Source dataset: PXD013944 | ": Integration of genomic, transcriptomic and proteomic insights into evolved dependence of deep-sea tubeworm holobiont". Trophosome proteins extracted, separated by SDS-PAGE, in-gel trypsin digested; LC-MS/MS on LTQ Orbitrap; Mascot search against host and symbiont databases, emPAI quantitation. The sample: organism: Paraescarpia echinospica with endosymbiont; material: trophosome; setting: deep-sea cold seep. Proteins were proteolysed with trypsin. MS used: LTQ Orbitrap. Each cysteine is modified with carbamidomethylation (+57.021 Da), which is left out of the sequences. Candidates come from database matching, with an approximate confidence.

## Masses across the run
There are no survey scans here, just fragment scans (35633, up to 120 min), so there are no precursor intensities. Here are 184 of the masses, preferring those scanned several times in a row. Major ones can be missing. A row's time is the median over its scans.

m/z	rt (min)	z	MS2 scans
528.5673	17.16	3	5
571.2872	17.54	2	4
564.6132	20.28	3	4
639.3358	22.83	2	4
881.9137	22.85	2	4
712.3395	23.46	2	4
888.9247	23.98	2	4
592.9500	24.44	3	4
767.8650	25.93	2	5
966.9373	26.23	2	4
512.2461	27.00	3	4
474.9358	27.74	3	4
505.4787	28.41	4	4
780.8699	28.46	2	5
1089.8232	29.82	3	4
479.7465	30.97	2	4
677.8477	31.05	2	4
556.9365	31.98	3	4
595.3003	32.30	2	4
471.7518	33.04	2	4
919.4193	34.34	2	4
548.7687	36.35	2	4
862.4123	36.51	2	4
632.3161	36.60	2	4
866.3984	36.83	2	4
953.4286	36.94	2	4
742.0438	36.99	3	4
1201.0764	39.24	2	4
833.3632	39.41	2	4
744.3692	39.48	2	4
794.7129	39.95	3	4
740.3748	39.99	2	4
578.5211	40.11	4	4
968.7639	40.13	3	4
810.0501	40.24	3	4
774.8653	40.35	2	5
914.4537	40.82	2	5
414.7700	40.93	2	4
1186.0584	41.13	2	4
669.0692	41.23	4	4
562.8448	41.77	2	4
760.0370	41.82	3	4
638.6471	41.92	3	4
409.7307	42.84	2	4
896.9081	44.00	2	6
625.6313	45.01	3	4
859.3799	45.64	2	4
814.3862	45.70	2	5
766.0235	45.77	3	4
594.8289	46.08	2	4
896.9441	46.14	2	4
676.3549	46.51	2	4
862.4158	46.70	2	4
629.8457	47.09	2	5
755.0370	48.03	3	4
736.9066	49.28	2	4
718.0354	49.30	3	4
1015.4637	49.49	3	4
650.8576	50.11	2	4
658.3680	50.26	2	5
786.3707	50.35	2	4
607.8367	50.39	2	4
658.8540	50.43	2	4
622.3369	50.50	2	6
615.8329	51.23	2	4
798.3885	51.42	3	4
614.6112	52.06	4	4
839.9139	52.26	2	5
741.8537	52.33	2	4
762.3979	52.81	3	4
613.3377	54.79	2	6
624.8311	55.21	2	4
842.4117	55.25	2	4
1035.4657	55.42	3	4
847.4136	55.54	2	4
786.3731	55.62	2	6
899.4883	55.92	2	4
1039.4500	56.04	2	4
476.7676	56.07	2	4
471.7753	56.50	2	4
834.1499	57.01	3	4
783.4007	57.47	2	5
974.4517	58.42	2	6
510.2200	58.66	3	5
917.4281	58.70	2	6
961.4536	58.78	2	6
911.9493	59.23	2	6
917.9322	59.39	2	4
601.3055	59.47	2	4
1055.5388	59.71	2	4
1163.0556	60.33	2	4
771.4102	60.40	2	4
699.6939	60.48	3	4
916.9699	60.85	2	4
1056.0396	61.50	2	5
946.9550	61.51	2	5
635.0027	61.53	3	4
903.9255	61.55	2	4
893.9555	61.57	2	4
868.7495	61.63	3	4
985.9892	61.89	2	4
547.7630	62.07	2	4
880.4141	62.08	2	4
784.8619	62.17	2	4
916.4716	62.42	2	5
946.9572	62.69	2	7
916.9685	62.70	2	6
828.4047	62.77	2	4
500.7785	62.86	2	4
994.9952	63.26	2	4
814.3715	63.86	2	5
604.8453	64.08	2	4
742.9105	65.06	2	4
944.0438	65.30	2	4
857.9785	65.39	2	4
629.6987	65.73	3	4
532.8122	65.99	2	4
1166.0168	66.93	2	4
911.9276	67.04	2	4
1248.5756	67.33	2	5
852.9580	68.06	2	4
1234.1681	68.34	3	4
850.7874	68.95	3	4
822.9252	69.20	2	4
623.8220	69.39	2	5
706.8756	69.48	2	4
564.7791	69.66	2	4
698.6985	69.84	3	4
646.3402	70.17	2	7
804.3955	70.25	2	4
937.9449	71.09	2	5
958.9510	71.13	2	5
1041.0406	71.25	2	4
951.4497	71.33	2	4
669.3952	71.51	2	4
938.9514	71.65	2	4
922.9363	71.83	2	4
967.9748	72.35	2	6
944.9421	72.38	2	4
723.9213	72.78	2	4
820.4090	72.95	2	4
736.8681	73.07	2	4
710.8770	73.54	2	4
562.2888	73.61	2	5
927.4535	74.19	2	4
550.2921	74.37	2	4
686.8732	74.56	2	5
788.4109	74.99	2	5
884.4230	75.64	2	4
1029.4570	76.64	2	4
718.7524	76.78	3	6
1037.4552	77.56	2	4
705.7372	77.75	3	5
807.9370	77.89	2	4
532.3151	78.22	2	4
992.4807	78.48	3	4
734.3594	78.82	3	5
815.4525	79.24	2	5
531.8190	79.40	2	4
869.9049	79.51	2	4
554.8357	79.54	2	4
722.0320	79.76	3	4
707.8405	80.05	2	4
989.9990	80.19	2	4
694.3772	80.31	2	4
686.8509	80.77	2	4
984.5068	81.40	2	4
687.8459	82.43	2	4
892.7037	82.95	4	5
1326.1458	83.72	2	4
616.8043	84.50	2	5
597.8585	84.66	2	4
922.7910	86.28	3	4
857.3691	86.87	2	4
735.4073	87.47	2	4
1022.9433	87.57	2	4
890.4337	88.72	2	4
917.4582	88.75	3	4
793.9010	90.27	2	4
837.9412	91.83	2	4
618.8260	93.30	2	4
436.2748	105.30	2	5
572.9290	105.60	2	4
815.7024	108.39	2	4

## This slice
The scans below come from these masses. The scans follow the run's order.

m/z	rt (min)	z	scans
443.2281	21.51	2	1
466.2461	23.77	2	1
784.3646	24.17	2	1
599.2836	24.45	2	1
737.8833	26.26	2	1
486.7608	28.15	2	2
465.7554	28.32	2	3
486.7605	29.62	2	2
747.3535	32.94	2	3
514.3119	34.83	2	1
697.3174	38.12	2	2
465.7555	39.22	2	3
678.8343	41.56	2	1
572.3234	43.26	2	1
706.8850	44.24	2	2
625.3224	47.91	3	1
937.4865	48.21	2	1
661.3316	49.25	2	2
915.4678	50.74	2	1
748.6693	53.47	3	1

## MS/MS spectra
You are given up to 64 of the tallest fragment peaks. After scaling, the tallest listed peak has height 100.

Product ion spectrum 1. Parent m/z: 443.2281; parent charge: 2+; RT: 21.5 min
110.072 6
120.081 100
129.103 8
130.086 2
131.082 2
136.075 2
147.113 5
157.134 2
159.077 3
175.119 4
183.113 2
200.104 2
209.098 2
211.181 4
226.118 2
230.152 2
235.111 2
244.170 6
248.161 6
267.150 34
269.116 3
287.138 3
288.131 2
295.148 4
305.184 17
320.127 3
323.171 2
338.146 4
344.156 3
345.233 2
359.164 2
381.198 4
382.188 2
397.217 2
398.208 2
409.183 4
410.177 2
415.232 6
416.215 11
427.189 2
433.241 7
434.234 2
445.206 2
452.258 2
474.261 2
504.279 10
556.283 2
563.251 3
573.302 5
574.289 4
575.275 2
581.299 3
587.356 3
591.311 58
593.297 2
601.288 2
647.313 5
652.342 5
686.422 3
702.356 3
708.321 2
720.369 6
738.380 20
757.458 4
Leading candidate: FFSAQGTK (confidence 0.99)
Interpreted peaks: 120.081 [imm(F)], 591.311 [y6], 267.150 [a2], 738.380 [y7], 305.184 [y3], 416.215 [y4-NH3], 504.279 [y5], 129.103 [y1-H2O], 433.241 [y4], 415.232 [y4-H2O], 248.161 [y2], 720.369 [y7-H2O], 147.113 [y1], 573.302 [y6-H2O], 295.148 [b2], 574.289 [y6-NH3], 344.156 [int. SAQG], 287.138 [int. SAQ], 159.077 [int. SA], 130.086 [y1-NH3], 200.104 [int. AQ], 230.152 [y2-H2O], 131.082 [int. SA-CO]

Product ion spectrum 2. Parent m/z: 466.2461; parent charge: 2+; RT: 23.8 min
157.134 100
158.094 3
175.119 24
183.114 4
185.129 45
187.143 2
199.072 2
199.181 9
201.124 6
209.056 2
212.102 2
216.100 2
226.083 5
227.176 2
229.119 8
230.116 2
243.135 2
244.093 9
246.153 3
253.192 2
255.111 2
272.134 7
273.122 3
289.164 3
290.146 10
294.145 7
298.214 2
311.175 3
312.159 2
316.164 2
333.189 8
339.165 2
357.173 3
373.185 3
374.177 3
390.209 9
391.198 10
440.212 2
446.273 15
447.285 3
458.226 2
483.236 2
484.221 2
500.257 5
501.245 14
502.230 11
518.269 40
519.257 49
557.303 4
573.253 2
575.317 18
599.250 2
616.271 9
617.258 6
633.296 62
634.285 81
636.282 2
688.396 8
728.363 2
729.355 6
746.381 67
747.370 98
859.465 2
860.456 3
Leading candidate: ALLDQTN(+0.98)R (confidence 0.95)
Interpreted peaks: 157.134 [a2], 747.370 [y6], 634.285 [y5], 519.257 [y4], 185.129 [b2], 175.119 [y1], 501.245 [y4-H2O], 502.230 [y4-NH3], 391.198 [y3], 290.146 [y2], 199.181 [int. LL-CO], 616.271 [y5-H2O], 229.119 [int. LD], 729.355 [y6-H2O], 617.258 [y5-NH3], 201.124 [int. LD-CO], 158.094 [y1-NH3], 373.185 [y3-H2O], 273.122 [y2-NH3], 860.456 [y7], 227.176 [int. LL], 458.226 [int. LDQT], 230.116 [int. QT], 298.214 [b3]

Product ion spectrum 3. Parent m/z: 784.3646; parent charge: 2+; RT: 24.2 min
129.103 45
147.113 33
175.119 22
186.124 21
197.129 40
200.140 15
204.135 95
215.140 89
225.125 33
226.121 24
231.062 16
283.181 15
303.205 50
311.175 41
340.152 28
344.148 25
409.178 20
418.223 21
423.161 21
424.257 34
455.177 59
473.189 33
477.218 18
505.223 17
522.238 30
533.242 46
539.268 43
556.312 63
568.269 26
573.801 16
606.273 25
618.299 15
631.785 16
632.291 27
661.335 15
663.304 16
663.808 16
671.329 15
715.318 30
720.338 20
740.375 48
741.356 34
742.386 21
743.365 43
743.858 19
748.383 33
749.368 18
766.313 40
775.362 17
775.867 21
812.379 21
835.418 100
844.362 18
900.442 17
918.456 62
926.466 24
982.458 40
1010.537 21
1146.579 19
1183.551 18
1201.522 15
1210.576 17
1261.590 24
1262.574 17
Leading candidate: ELDDLM(+15.99)SSKDDVGK (confidence 0.99)
Interpreted peaks: 835.418 [y8], 204.135 [y2], 215.140 [a2], 918.456 [y9-CH4SO], 455.177 [b4-H2O], 303.205 [y3], 129.103 [y1-H2O], 539.268 [y10-H2O++], 982.458 [y9], 473.189 [b4], 748.383 [y7], 225.125 [b2-H2O], 147.113 [y1], 340.152 [b3-H2O], 568.269 [b5-H2O], 344.148 [int. LDD], 1261.590 [y12-CH4SO], 186.124 [y2-H2O], 775.867 [prec-H2O++ isotope], 418.223 [y4], 775.362 [prec-H2O++], 1210.576 [y11], 663.808 [y12++ isotope], 663.304 [y12++], 1201.522 [b11-CH4SO]

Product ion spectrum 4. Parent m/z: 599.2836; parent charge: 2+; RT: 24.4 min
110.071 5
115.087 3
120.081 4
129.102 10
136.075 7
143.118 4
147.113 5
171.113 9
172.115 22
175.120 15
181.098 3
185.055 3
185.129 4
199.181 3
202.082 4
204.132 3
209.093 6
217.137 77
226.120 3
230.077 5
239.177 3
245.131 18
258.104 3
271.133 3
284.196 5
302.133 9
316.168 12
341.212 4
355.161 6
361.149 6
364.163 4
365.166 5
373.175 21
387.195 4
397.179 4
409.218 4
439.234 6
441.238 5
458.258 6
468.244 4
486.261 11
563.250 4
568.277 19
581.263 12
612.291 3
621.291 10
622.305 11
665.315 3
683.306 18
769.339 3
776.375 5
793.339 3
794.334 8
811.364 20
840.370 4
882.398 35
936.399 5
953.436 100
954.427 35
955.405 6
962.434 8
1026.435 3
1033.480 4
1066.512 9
Leading candidate: MIAAQDETYR (confidence 0.99)
Interpreted peaks: 953.436 [y8], 217.137 [a2], 882.398 [y7], 811.364 [y6], 568.277 [y4], 683.306 [y5], 245.131 [b2], 175.120 [y1], 316.168 [b3], 1066.512 [y9], 794.334 [y6-NH3], 136.075 [imm(Y)], 439.234 [y3], 936.399 [y8-NH3], 185.129 [int. IA], 397.179 [y6-H2O++], 612.291 [b6-H2O], 793.339 [y6-H2O]

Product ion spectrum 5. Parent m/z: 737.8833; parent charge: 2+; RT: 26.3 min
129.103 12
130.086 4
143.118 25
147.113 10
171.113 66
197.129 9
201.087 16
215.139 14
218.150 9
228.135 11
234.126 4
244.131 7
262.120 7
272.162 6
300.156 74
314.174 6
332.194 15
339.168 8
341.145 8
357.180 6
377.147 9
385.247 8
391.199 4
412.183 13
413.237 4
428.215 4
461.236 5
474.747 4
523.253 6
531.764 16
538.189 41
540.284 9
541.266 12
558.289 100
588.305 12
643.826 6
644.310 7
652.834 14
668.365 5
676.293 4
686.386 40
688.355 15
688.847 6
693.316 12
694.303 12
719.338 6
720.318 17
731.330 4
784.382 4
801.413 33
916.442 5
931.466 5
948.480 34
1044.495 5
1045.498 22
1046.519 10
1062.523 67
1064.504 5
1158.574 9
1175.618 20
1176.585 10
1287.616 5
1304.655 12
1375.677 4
Leading candidate: VAEINFDKPENAK (confidence 0.99)
Interpreted peaks: 558.289 [y5], 300.156 [b3], 1062.523 [y9], 171.113 [b2], 686.386 [y6], 948.480 [y8], 801.413 [y7], 143.118 [a2], 1045.498 [y9-NH3], 1175.618 [y10], 531.764 [y9++], 201.087 [int. AE], 688.355 [y12++], 332.194 [y3], 652.834 [y11++], 412.183 [int. PENA], 588.305 [y10++], 541.266 [y5-NH3], 1304.655 [y11], 129.103 [y1-H2O], 228.135 [int. IN], 147.113 [y1], 540.284 [y5-H2O], 218.150 [y2], 1158.574 [y10-NH3], 377.147 [int. NFD], 341.145 [int. PEN], 339.168 [int. EIN-H2O], 385.247 [a4], 262.120 [int. NF], 644.310 [y11-NH3++], 244.131 [int. DK], 643.826 [y11-H2O++], 272.162 [a3], 523.253 [y9-NH3++], 314.174 [int. AEI], 357.180 [int. EIN], 461.236 [y4], 1287.616 [y11-NH3], 234.126 [int. NF-CO], 130.086 [y1-NH3], 413.237 [b4], 428.215 [int. AEIN], 784.382 [y7-NH3], 474.747 [y8++], 1375.677 [y12], 391.199 [int. FDK]

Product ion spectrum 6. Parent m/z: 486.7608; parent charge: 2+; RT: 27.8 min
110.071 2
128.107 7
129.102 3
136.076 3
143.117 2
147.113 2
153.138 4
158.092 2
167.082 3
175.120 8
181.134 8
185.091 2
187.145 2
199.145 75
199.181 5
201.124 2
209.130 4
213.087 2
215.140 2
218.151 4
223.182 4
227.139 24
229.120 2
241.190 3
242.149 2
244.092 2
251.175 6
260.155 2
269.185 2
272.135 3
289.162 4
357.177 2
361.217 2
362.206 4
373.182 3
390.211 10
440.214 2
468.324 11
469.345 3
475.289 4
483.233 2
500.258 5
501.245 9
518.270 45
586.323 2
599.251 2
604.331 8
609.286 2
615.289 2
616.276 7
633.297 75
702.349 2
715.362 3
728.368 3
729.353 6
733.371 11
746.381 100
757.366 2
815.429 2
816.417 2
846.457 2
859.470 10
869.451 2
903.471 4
Leading candidate: (+42.01)-ALLDQTNR (confidence 0.99)
Interpreted peaks: 746.381 [y6], 199.145 [a2], 633.297 [y5], 518.270 [y4], 227.139 [b2], 859.470 [y7], 390.211 [y3], 501.245 [y4-NH3], 175.120 [y1], 616.276 [y5-NH3], 729.353 [y6-NH3], 500.258 [y4-H2O], 209.130 [b2-H2O], 289.162 [y2], 272.135 [y2-NH3], 373.182 [y3-NH3], 728.368 [y6-H2O], 615.289 [y5-H2O], 244.092 [int. DQ], 229.120 [int. LD], 158.092 [y1-NH3], 201.124 [int. LD-CO], 357.177 [int. LDQ]

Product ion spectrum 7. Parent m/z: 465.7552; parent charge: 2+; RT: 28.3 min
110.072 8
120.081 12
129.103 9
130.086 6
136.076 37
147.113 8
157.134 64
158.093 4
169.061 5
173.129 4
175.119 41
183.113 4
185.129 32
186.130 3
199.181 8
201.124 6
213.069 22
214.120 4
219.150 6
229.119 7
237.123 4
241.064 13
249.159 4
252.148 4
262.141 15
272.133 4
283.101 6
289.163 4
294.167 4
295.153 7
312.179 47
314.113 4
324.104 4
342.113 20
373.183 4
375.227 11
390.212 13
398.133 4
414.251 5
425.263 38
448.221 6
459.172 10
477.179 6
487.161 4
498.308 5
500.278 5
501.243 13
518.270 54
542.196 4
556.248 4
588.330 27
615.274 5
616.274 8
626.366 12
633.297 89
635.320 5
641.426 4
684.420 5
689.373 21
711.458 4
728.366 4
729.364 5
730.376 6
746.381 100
Compared with scan 2, the neutral mass is about 0.98 Da lighter. The peaks in common include that scan's b2 and y1. Shifted by that mass: that scan's y2 to 289.163, y3 to 390.212, y4 to 518.270, y5 to 633.297, y6 to 746.381.
Leading candidate: ALLDQTNR (confidence 0.99)
Interpreted peaks: 746.381 [y6], 633.297 [y5], 157.134 [a2], 518.270 [y4], 175.119 [y1], 185.129 [b2], 390.212 [y3], 501.243 [y4-NH3], 616.274 [y5-NH3], 229.119 [int. LD], 201.124 [int. LD-CO], 373.183 [y3-NH3], 158.093 [y1-NH3], 289.163 [y2], 728.366 [y6-H2O]

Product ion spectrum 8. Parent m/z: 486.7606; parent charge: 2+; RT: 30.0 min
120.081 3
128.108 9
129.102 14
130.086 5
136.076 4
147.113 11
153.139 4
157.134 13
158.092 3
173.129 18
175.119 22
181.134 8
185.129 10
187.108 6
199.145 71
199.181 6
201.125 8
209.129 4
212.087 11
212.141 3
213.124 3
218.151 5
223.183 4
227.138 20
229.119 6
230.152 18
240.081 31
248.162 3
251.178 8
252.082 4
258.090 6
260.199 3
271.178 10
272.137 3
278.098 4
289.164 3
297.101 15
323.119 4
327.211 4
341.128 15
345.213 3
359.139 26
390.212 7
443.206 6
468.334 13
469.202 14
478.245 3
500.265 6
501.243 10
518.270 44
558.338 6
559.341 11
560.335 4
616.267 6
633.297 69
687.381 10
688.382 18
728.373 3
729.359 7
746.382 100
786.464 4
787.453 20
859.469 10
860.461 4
The same precursor as scan 6, but 2 min later. Recurring here: that scan's b2, y1, y2, y3, y4, y5, y6 and y7.
Leading candidate: (+42.01)-ALLDQTNR (confidence 0.99)
Interpreted peaks: 746.382 [y6], 199.145 [a2], 633.297 [y5], 518.270 [y4], 175.119 [y1], 227.138 [b2], 859.469 [y7], 501.243 [y4-NH3], 201.125 [int. LD-CO], 390.212 [y3], 729.359 [y6-NH3], 500.265 [y4-H2O], 229.119 [int. LD], 616.267 [y5-NH3], 209.129 [b2-H2O], 158.092 [y1-NH3], 272.137 [y2-NH3], 478.245 [prec-NH3++], 289.164 [y2], 728.373 [y6-H2O]

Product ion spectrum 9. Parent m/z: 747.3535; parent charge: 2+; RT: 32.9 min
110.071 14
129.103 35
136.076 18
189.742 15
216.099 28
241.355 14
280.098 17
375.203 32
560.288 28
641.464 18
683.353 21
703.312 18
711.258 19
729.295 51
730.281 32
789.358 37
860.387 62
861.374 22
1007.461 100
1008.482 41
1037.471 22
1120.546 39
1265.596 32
Leading candidate: NTGTLFANDANAER (confidence 0.99)
Interpreted peaks: 1007.461 [y9], 860.387 [y8], 1120.546 [y10], 789.358 [y7], 375.203 [y3], 216.099 [b2], 560.288 [y5]

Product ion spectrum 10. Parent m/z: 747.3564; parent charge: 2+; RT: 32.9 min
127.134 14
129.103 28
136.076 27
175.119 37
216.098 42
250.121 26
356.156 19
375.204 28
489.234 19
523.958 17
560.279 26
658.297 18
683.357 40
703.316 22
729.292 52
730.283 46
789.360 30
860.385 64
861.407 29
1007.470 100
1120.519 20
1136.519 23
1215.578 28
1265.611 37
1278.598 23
Same precursor as scan 9 and at about the same time. Recurring here: that scan's b2, y3, y5, y7, y8 and y9.
Leading candidate: NTGTLFANDANAER (confidence 0.99)
Interpreted peaks: 1007.470 [y9], 860.385 [y8], 216.098 [b2], 175.119 [y1], 789.360 [y7], 375.204 [y3], 560.279 [y5], 1278.598 [y12], 1120.519 [y10], 489.234 [y4], 356.156 [b4-H2O]

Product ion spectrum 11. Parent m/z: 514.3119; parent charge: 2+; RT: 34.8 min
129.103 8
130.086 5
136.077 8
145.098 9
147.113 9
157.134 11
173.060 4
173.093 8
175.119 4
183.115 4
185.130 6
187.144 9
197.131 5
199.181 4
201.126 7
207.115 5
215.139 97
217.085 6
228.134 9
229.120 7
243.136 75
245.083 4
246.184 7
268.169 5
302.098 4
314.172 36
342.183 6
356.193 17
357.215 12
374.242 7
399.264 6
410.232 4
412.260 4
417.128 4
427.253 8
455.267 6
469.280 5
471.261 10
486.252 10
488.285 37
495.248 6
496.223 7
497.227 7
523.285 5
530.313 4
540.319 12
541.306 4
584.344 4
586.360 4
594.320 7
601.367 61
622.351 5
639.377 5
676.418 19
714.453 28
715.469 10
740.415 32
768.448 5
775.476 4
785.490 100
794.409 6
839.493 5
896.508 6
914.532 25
Leading candidate: LEAIINQVK (confidence 0.99)
Interpreted peaks: 785.490 [y7], 215.139 [a2], 243.136 [b2], 601.367 [y5], 488.285 [y4], 314.172 [b3], 714.453 [y6], 914.532 [y8], 356.193 [int. INQ], 357.215 [y3-NH3], 157.134 [int. AI-CO], 471.261 [y4-NH3], 147.113 [y1], 228.134 [int. IN], 129.103 [y1-H2O], 427.253 [b4], 246.184 [y2], 374.242 [y3], 185.130 [int. AI], 399.264 [a4], 130.086 [y1-NH3], 469.280 [int. IINQ], 584.344 [y5-NH3], 412.260 [int. AIIN]

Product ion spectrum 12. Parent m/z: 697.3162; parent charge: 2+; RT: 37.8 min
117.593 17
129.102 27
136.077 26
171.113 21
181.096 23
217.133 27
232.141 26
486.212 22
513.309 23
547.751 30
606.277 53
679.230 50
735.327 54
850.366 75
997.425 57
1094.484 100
Leading candidate: LGEPFDETTGDGR (confidence 0.99)
Interpreted peaks: 1094.484 [y10], 850.366 [y8], 997.425 [y9], 735.327 [y7], 606.277 [y6], 547.751 [y10++], 232.141 [y2], 171.113 [b2]

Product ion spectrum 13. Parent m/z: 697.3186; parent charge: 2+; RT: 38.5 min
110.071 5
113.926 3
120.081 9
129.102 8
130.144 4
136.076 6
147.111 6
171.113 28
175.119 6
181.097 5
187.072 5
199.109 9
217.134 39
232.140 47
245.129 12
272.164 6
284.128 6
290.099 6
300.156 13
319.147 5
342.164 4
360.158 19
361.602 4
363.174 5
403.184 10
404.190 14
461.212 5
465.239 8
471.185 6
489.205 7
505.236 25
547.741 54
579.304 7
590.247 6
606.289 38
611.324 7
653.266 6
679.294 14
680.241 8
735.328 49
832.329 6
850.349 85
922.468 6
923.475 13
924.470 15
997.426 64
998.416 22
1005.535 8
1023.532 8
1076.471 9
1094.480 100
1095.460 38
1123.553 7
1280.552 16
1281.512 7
The same precursor as scan 12. The peaks in common include scan 12's b2, y2, y6, y7, y8, y9, y10 and y10++.
Leading candidate: LGEPFDETTGDGR (confidence 0.99)
Interpreted peaks: 1094.480 [y10], 850.349 [y8], 997.426 [y9], 547.741 [y10++], 735.328 [y7], 232.140 [y2], 217.134 [int. PF-CO], 606.289 [y6], 171.113 [b2], 505.236 [y5], 360.158 [int. PFD], 1280.552 [y12], 404.190 [y4], 300.156 [b3], 245.129 [int. PF], 1076.471 [y10-H2O], 120.081 [imm(F)], 175.119 [y1], 272.164 [a3], 590.247 [int. PFDET], 187.072 [int. GE]

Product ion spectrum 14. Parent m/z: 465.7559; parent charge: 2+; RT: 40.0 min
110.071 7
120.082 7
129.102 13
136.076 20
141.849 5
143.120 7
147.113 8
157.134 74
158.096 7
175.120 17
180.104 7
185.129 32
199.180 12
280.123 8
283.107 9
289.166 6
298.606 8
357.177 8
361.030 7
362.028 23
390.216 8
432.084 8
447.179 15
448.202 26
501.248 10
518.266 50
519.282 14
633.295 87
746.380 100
The same precursor as scan 7, but 12 min later. Shared peaks include that scan's b2, y1, y2, y3, y4, y5 and y6.
Leading candidate: ALLDQTNR (confidence 0.99)
Interpreted peaks: 746.380 [y6], 633.295 [y5], 157.134 [a2], 518.266 [y4], 185.129 [b2], 175.120 [y1], 501.248 [y4-NH3], 390.216 [y3], 357.177 [int. LDQ], 289.166 [y2]

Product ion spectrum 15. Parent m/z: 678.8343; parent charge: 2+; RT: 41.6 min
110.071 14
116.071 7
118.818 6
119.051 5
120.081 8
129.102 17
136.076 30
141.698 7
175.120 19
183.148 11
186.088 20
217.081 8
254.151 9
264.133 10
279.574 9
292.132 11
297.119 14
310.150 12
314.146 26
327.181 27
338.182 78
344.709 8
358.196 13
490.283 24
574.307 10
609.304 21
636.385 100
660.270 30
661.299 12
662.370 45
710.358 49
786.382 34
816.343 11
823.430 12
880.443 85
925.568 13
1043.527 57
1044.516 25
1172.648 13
Leading candidate: ANQYGITGVDYR (confidence 0.99)
Interpreted peaks: 880.443 [y8], 338.182 [y2], 1043.527 [y9], 710.358 [y6], 136.076 [imm(Y)], 314.146 [b3], 609.304 [y5], 186.088 [b2], 175.120 [y1], 297.119 [b3-NH3], 823.430 [y7], 292.132 [int. QY], 264.133 [int. QY-CO]

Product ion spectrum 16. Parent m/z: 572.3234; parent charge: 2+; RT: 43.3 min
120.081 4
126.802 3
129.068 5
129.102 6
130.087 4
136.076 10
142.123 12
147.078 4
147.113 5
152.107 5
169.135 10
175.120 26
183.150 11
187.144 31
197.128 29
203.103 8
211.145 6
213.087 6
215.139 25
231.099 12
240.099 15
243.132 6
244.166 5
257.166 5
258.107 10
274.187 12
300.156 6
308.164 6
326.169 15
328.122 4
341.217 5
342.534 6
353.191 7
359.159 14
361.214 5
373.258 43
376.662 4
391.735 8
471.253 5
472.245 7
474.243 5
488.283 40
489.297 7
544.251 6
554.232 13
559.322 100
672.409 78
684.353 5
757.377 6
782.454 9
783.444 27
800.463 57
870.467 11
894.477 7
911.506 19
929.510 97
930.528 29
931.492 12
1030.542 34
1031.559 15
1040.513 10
Leading candidate: LTEQLADVVR (confidence 0.99)
Interpreted peaks: 559.322 [y5], 929.510 [y8], 672.409 [y6], 800.463 [y7], 373.258 [y3], 488.283 [y4], 1030.542 [y9], 187.144 [a2], 197.128 [b2-H2O], 783.444 [y7-NH3], 175.120 [y1], 215.139 [b2], 911.506 [y8-H2O], 326.169 [b3-H2O], 359.159 [int. TEQ], 274.187 [y2], 231.099 [int. TE], 870.467 [b8], 782.454 [y7-H2O], 203.103 [int. TE-CO], 391.735 [y7-H2O++], 472.245 [b4], 213.087 [int. TE-H2O], 300.156 [int. LAD], 471.253 [y4-NH3]

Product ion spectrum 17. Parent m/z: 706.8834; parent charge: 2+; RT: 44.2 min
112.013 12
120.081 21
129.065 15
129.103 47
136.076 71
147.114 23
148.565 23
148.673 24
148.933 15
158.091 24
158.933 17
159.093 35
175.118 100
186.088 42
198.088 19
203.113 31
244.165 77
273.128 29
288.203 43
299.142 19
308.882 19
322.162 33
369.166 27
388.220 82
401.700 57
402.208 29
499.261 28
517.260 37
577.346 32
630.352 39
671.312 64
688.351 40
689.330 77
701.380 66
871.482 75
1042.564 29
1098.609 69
Leading candidate: GAGQGGLGLAIEGPSK isolated at M+1 (confidence 0.98)
Interpreted peaks: 388.220 [y4], 871.482 [y9], 1098.609 [y12], 701.380 [y7], 129.103 [y1-H2O], 186.088 [b3], 630.352 [y6], 517.260 [y5], 158.091 [a3], 147.114 [y1], 129.065 [b2]

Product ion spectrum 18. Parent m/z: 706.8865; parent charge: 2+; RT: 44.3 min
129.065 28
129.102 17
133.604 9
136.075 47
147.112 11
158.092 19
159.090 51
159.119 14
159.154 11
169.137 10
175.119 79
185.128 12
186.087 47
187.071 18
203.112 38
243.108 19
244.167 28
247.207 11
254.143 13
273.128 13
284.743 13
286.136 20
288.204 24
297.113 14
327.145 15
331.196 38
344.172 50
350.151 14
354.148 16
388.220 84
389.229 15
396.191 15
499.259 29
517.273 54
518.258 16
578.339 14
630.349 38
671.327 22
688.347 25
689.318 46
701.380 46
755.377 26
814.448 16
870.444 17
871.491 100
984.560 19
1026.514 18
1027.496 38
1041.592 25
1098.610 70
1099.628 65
Leading candidate: GAGQGGLGLAIEGPSK isolated at M+1 (confidence 0.99)
Interpreted peaks: 871.491 [y9], 388.220 [y4], 1098.610 [y12], 186.087 [b3], 701.380 [y7], 331.196 [y3], 630.349 [y6], 129.065 [b2], 1041.592 [y11], 984.560 [y10], 158.092 [a3], 243.108 [int. GQG], 129.102 [y1-H2O], 147.112 [y1]

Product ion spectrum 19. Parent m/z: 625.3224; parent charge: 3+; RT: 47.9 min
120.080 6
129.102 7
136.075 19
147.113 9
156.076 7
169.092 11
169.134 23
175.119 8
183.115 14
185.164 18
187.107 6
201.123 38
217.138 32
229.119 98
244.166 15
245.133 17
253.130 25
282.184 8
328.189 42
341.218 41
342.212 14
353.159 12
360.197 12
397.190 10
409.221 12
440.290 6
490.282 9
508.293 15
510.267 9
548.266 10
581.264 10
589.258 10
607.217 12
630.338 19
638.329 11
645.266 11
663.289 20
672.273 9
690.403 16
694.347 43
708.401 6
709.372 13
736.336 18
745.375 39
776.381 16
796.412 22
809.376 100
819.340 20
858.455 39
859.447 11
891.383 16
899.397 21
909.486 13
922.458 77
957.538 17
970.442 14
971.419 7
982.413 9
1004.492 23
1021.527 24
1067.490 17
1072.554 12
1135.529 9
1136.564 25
Leading candidate: VTHAVVTVPAYFNDGQR (confidence 0.99)
Interpreted peaks: 201.123 [b2], 899.397 [y7], 136.075 [imm(Y)], 736.336 [y6], 957.538 [b10-H2O], 1067.490 [y9], 690.403 [b7-H2O], 508.293 [b5], 183.115 [b2-H2O], 970.442 [y8], 409.221 [b4], 360.197 [y3], 589.258 [y5], 490.282 [b5-H2O], 175.119 [y1], 120.080 [imm(F)], 708.401 [b7]

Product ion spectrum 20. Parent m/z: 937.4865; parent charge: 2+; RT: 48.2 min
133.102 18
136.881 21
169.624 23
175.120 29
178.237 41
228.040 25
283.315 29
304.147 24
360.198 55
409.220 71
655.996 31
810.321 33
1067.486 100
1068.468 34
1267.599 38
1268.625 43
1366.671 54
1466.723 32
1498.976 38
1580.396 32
Same neutral mass as scan 19, at another charge and at about the same time. Shared peaks include that scan's b4, y1, y3 and y9.
Leading candidate: VTHAVVTVPAYFNDGQR (confidence 0.90)
Interpreted peaks: 1067.486 [y9], 409.220 [b4], 360.198 [y3], 1366.671 [y12], 1267.599 [y11], 175.120 [y1]

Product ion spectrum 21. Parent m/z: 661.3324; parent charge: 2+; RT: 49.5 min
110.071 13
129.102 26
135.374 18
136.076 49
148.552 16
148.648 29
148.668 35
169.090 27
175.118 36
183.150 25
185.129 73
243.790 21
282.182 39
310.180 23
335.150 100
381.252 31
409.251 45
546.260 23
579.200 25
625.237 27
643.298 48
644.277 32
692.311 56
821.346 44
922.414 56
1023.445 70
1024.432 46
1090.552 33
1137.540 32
Leading candidate: IALTTELEDCR isolated at M+1 (confidence 0.99)
Interpreted peaks: 335.150 [y2], 185.129 [b2], 1023.445 [y8], 692.311 [y5], 821.346 [y6], 175.118 [y1], 381.252 [b4-H2O]

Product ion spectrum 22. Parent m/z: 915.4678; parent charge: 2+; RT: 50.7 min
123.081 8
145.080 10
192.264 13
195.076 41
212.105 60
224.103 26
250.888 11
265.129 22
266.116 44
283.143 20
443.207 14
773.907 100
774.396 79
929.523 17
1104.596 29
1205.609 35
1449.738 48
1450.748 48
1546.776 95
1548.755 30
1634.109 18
Leading candidate: NPAPPFTTSTLQQEAAR isolated at M+1 (confidence 0.90)
Interpreted peaks: 773.907 [y14++], 1546.776 [y14], 212.105 [b2], 1450.748 [y13 isotope], 1449.738 [y13], 266.116 [b3-NH3], 195.076 [b2-NH3], 1205.609 [y11], 265.129 [b3-H2O], 283.143 [b3]

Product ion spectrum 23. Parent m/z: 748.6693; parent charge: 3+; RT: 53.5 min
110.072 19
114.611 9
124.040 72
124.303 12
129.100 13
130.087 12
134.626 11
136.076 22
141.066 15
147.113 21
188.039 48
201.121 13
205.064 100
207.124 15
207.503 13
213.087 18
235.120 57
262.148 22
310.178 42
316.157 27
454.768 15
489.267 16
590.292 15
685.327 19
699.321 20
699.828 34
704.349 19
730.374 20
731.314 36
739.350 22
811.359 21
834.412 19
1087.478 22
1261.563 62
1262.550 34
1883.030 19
Leading candidate: GM(+15.99)LSDLDPHSSYLNEEEYK isolated at M+1 (confidence 0.90)
Interpreted peaks: 205.064 [b2], 1261.563 [y10], 310.178 [y2], 1087.478 [y8], 136.076 [imm(Y)], 811.359 [y6], 147.113 [y1], 110.072 [imm(H)], 685.327 [int. PHSSYL], 141.066 [b2-CH4SO], 130.087 [y1-NH3]

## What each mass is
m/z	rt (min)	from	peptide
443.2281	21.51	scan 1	FFSAQGTK
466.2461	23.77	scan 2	ALLDQTN(+0.98)R
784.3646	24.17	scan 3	ELDDLM(+15.99)SSKDDVGK
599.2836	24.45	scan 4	MIAAQDETYR
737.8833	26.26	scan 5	VAEINFDKPENAK
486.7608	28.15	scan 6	(+42.01)-ALLDQTNR
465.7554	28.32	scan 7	ALLDQTNR
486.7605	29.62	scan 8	(+42.01)-ALLDQTNR
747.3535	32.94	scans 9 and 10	NTGTLFANDANAER
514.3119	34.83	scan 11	LEAIINQVK
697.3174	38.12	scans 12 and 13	LGEPFDETTGDGR
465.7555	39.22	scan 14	ALLDQTNR
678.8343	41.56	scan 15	ANQYGITGVDYR
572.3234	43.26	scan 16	LTEQLADVVR
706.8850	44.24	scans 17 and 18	GAGQGGLGLAIEGPSK isolated at M+1
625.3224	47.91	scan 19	VTHAVVTVPAYFNDGQR
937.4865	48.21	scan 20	VTHAVVTVPAYFNDGQR
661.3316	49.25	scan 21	IALTTELEDCR isolated at M+1
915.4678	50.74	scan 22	NPAPPFTTSTLQQEAAR isolated at M+1
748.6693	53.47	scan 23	GM(+15.99)LSDLDPHSSYLNEEEYK isolated at M+1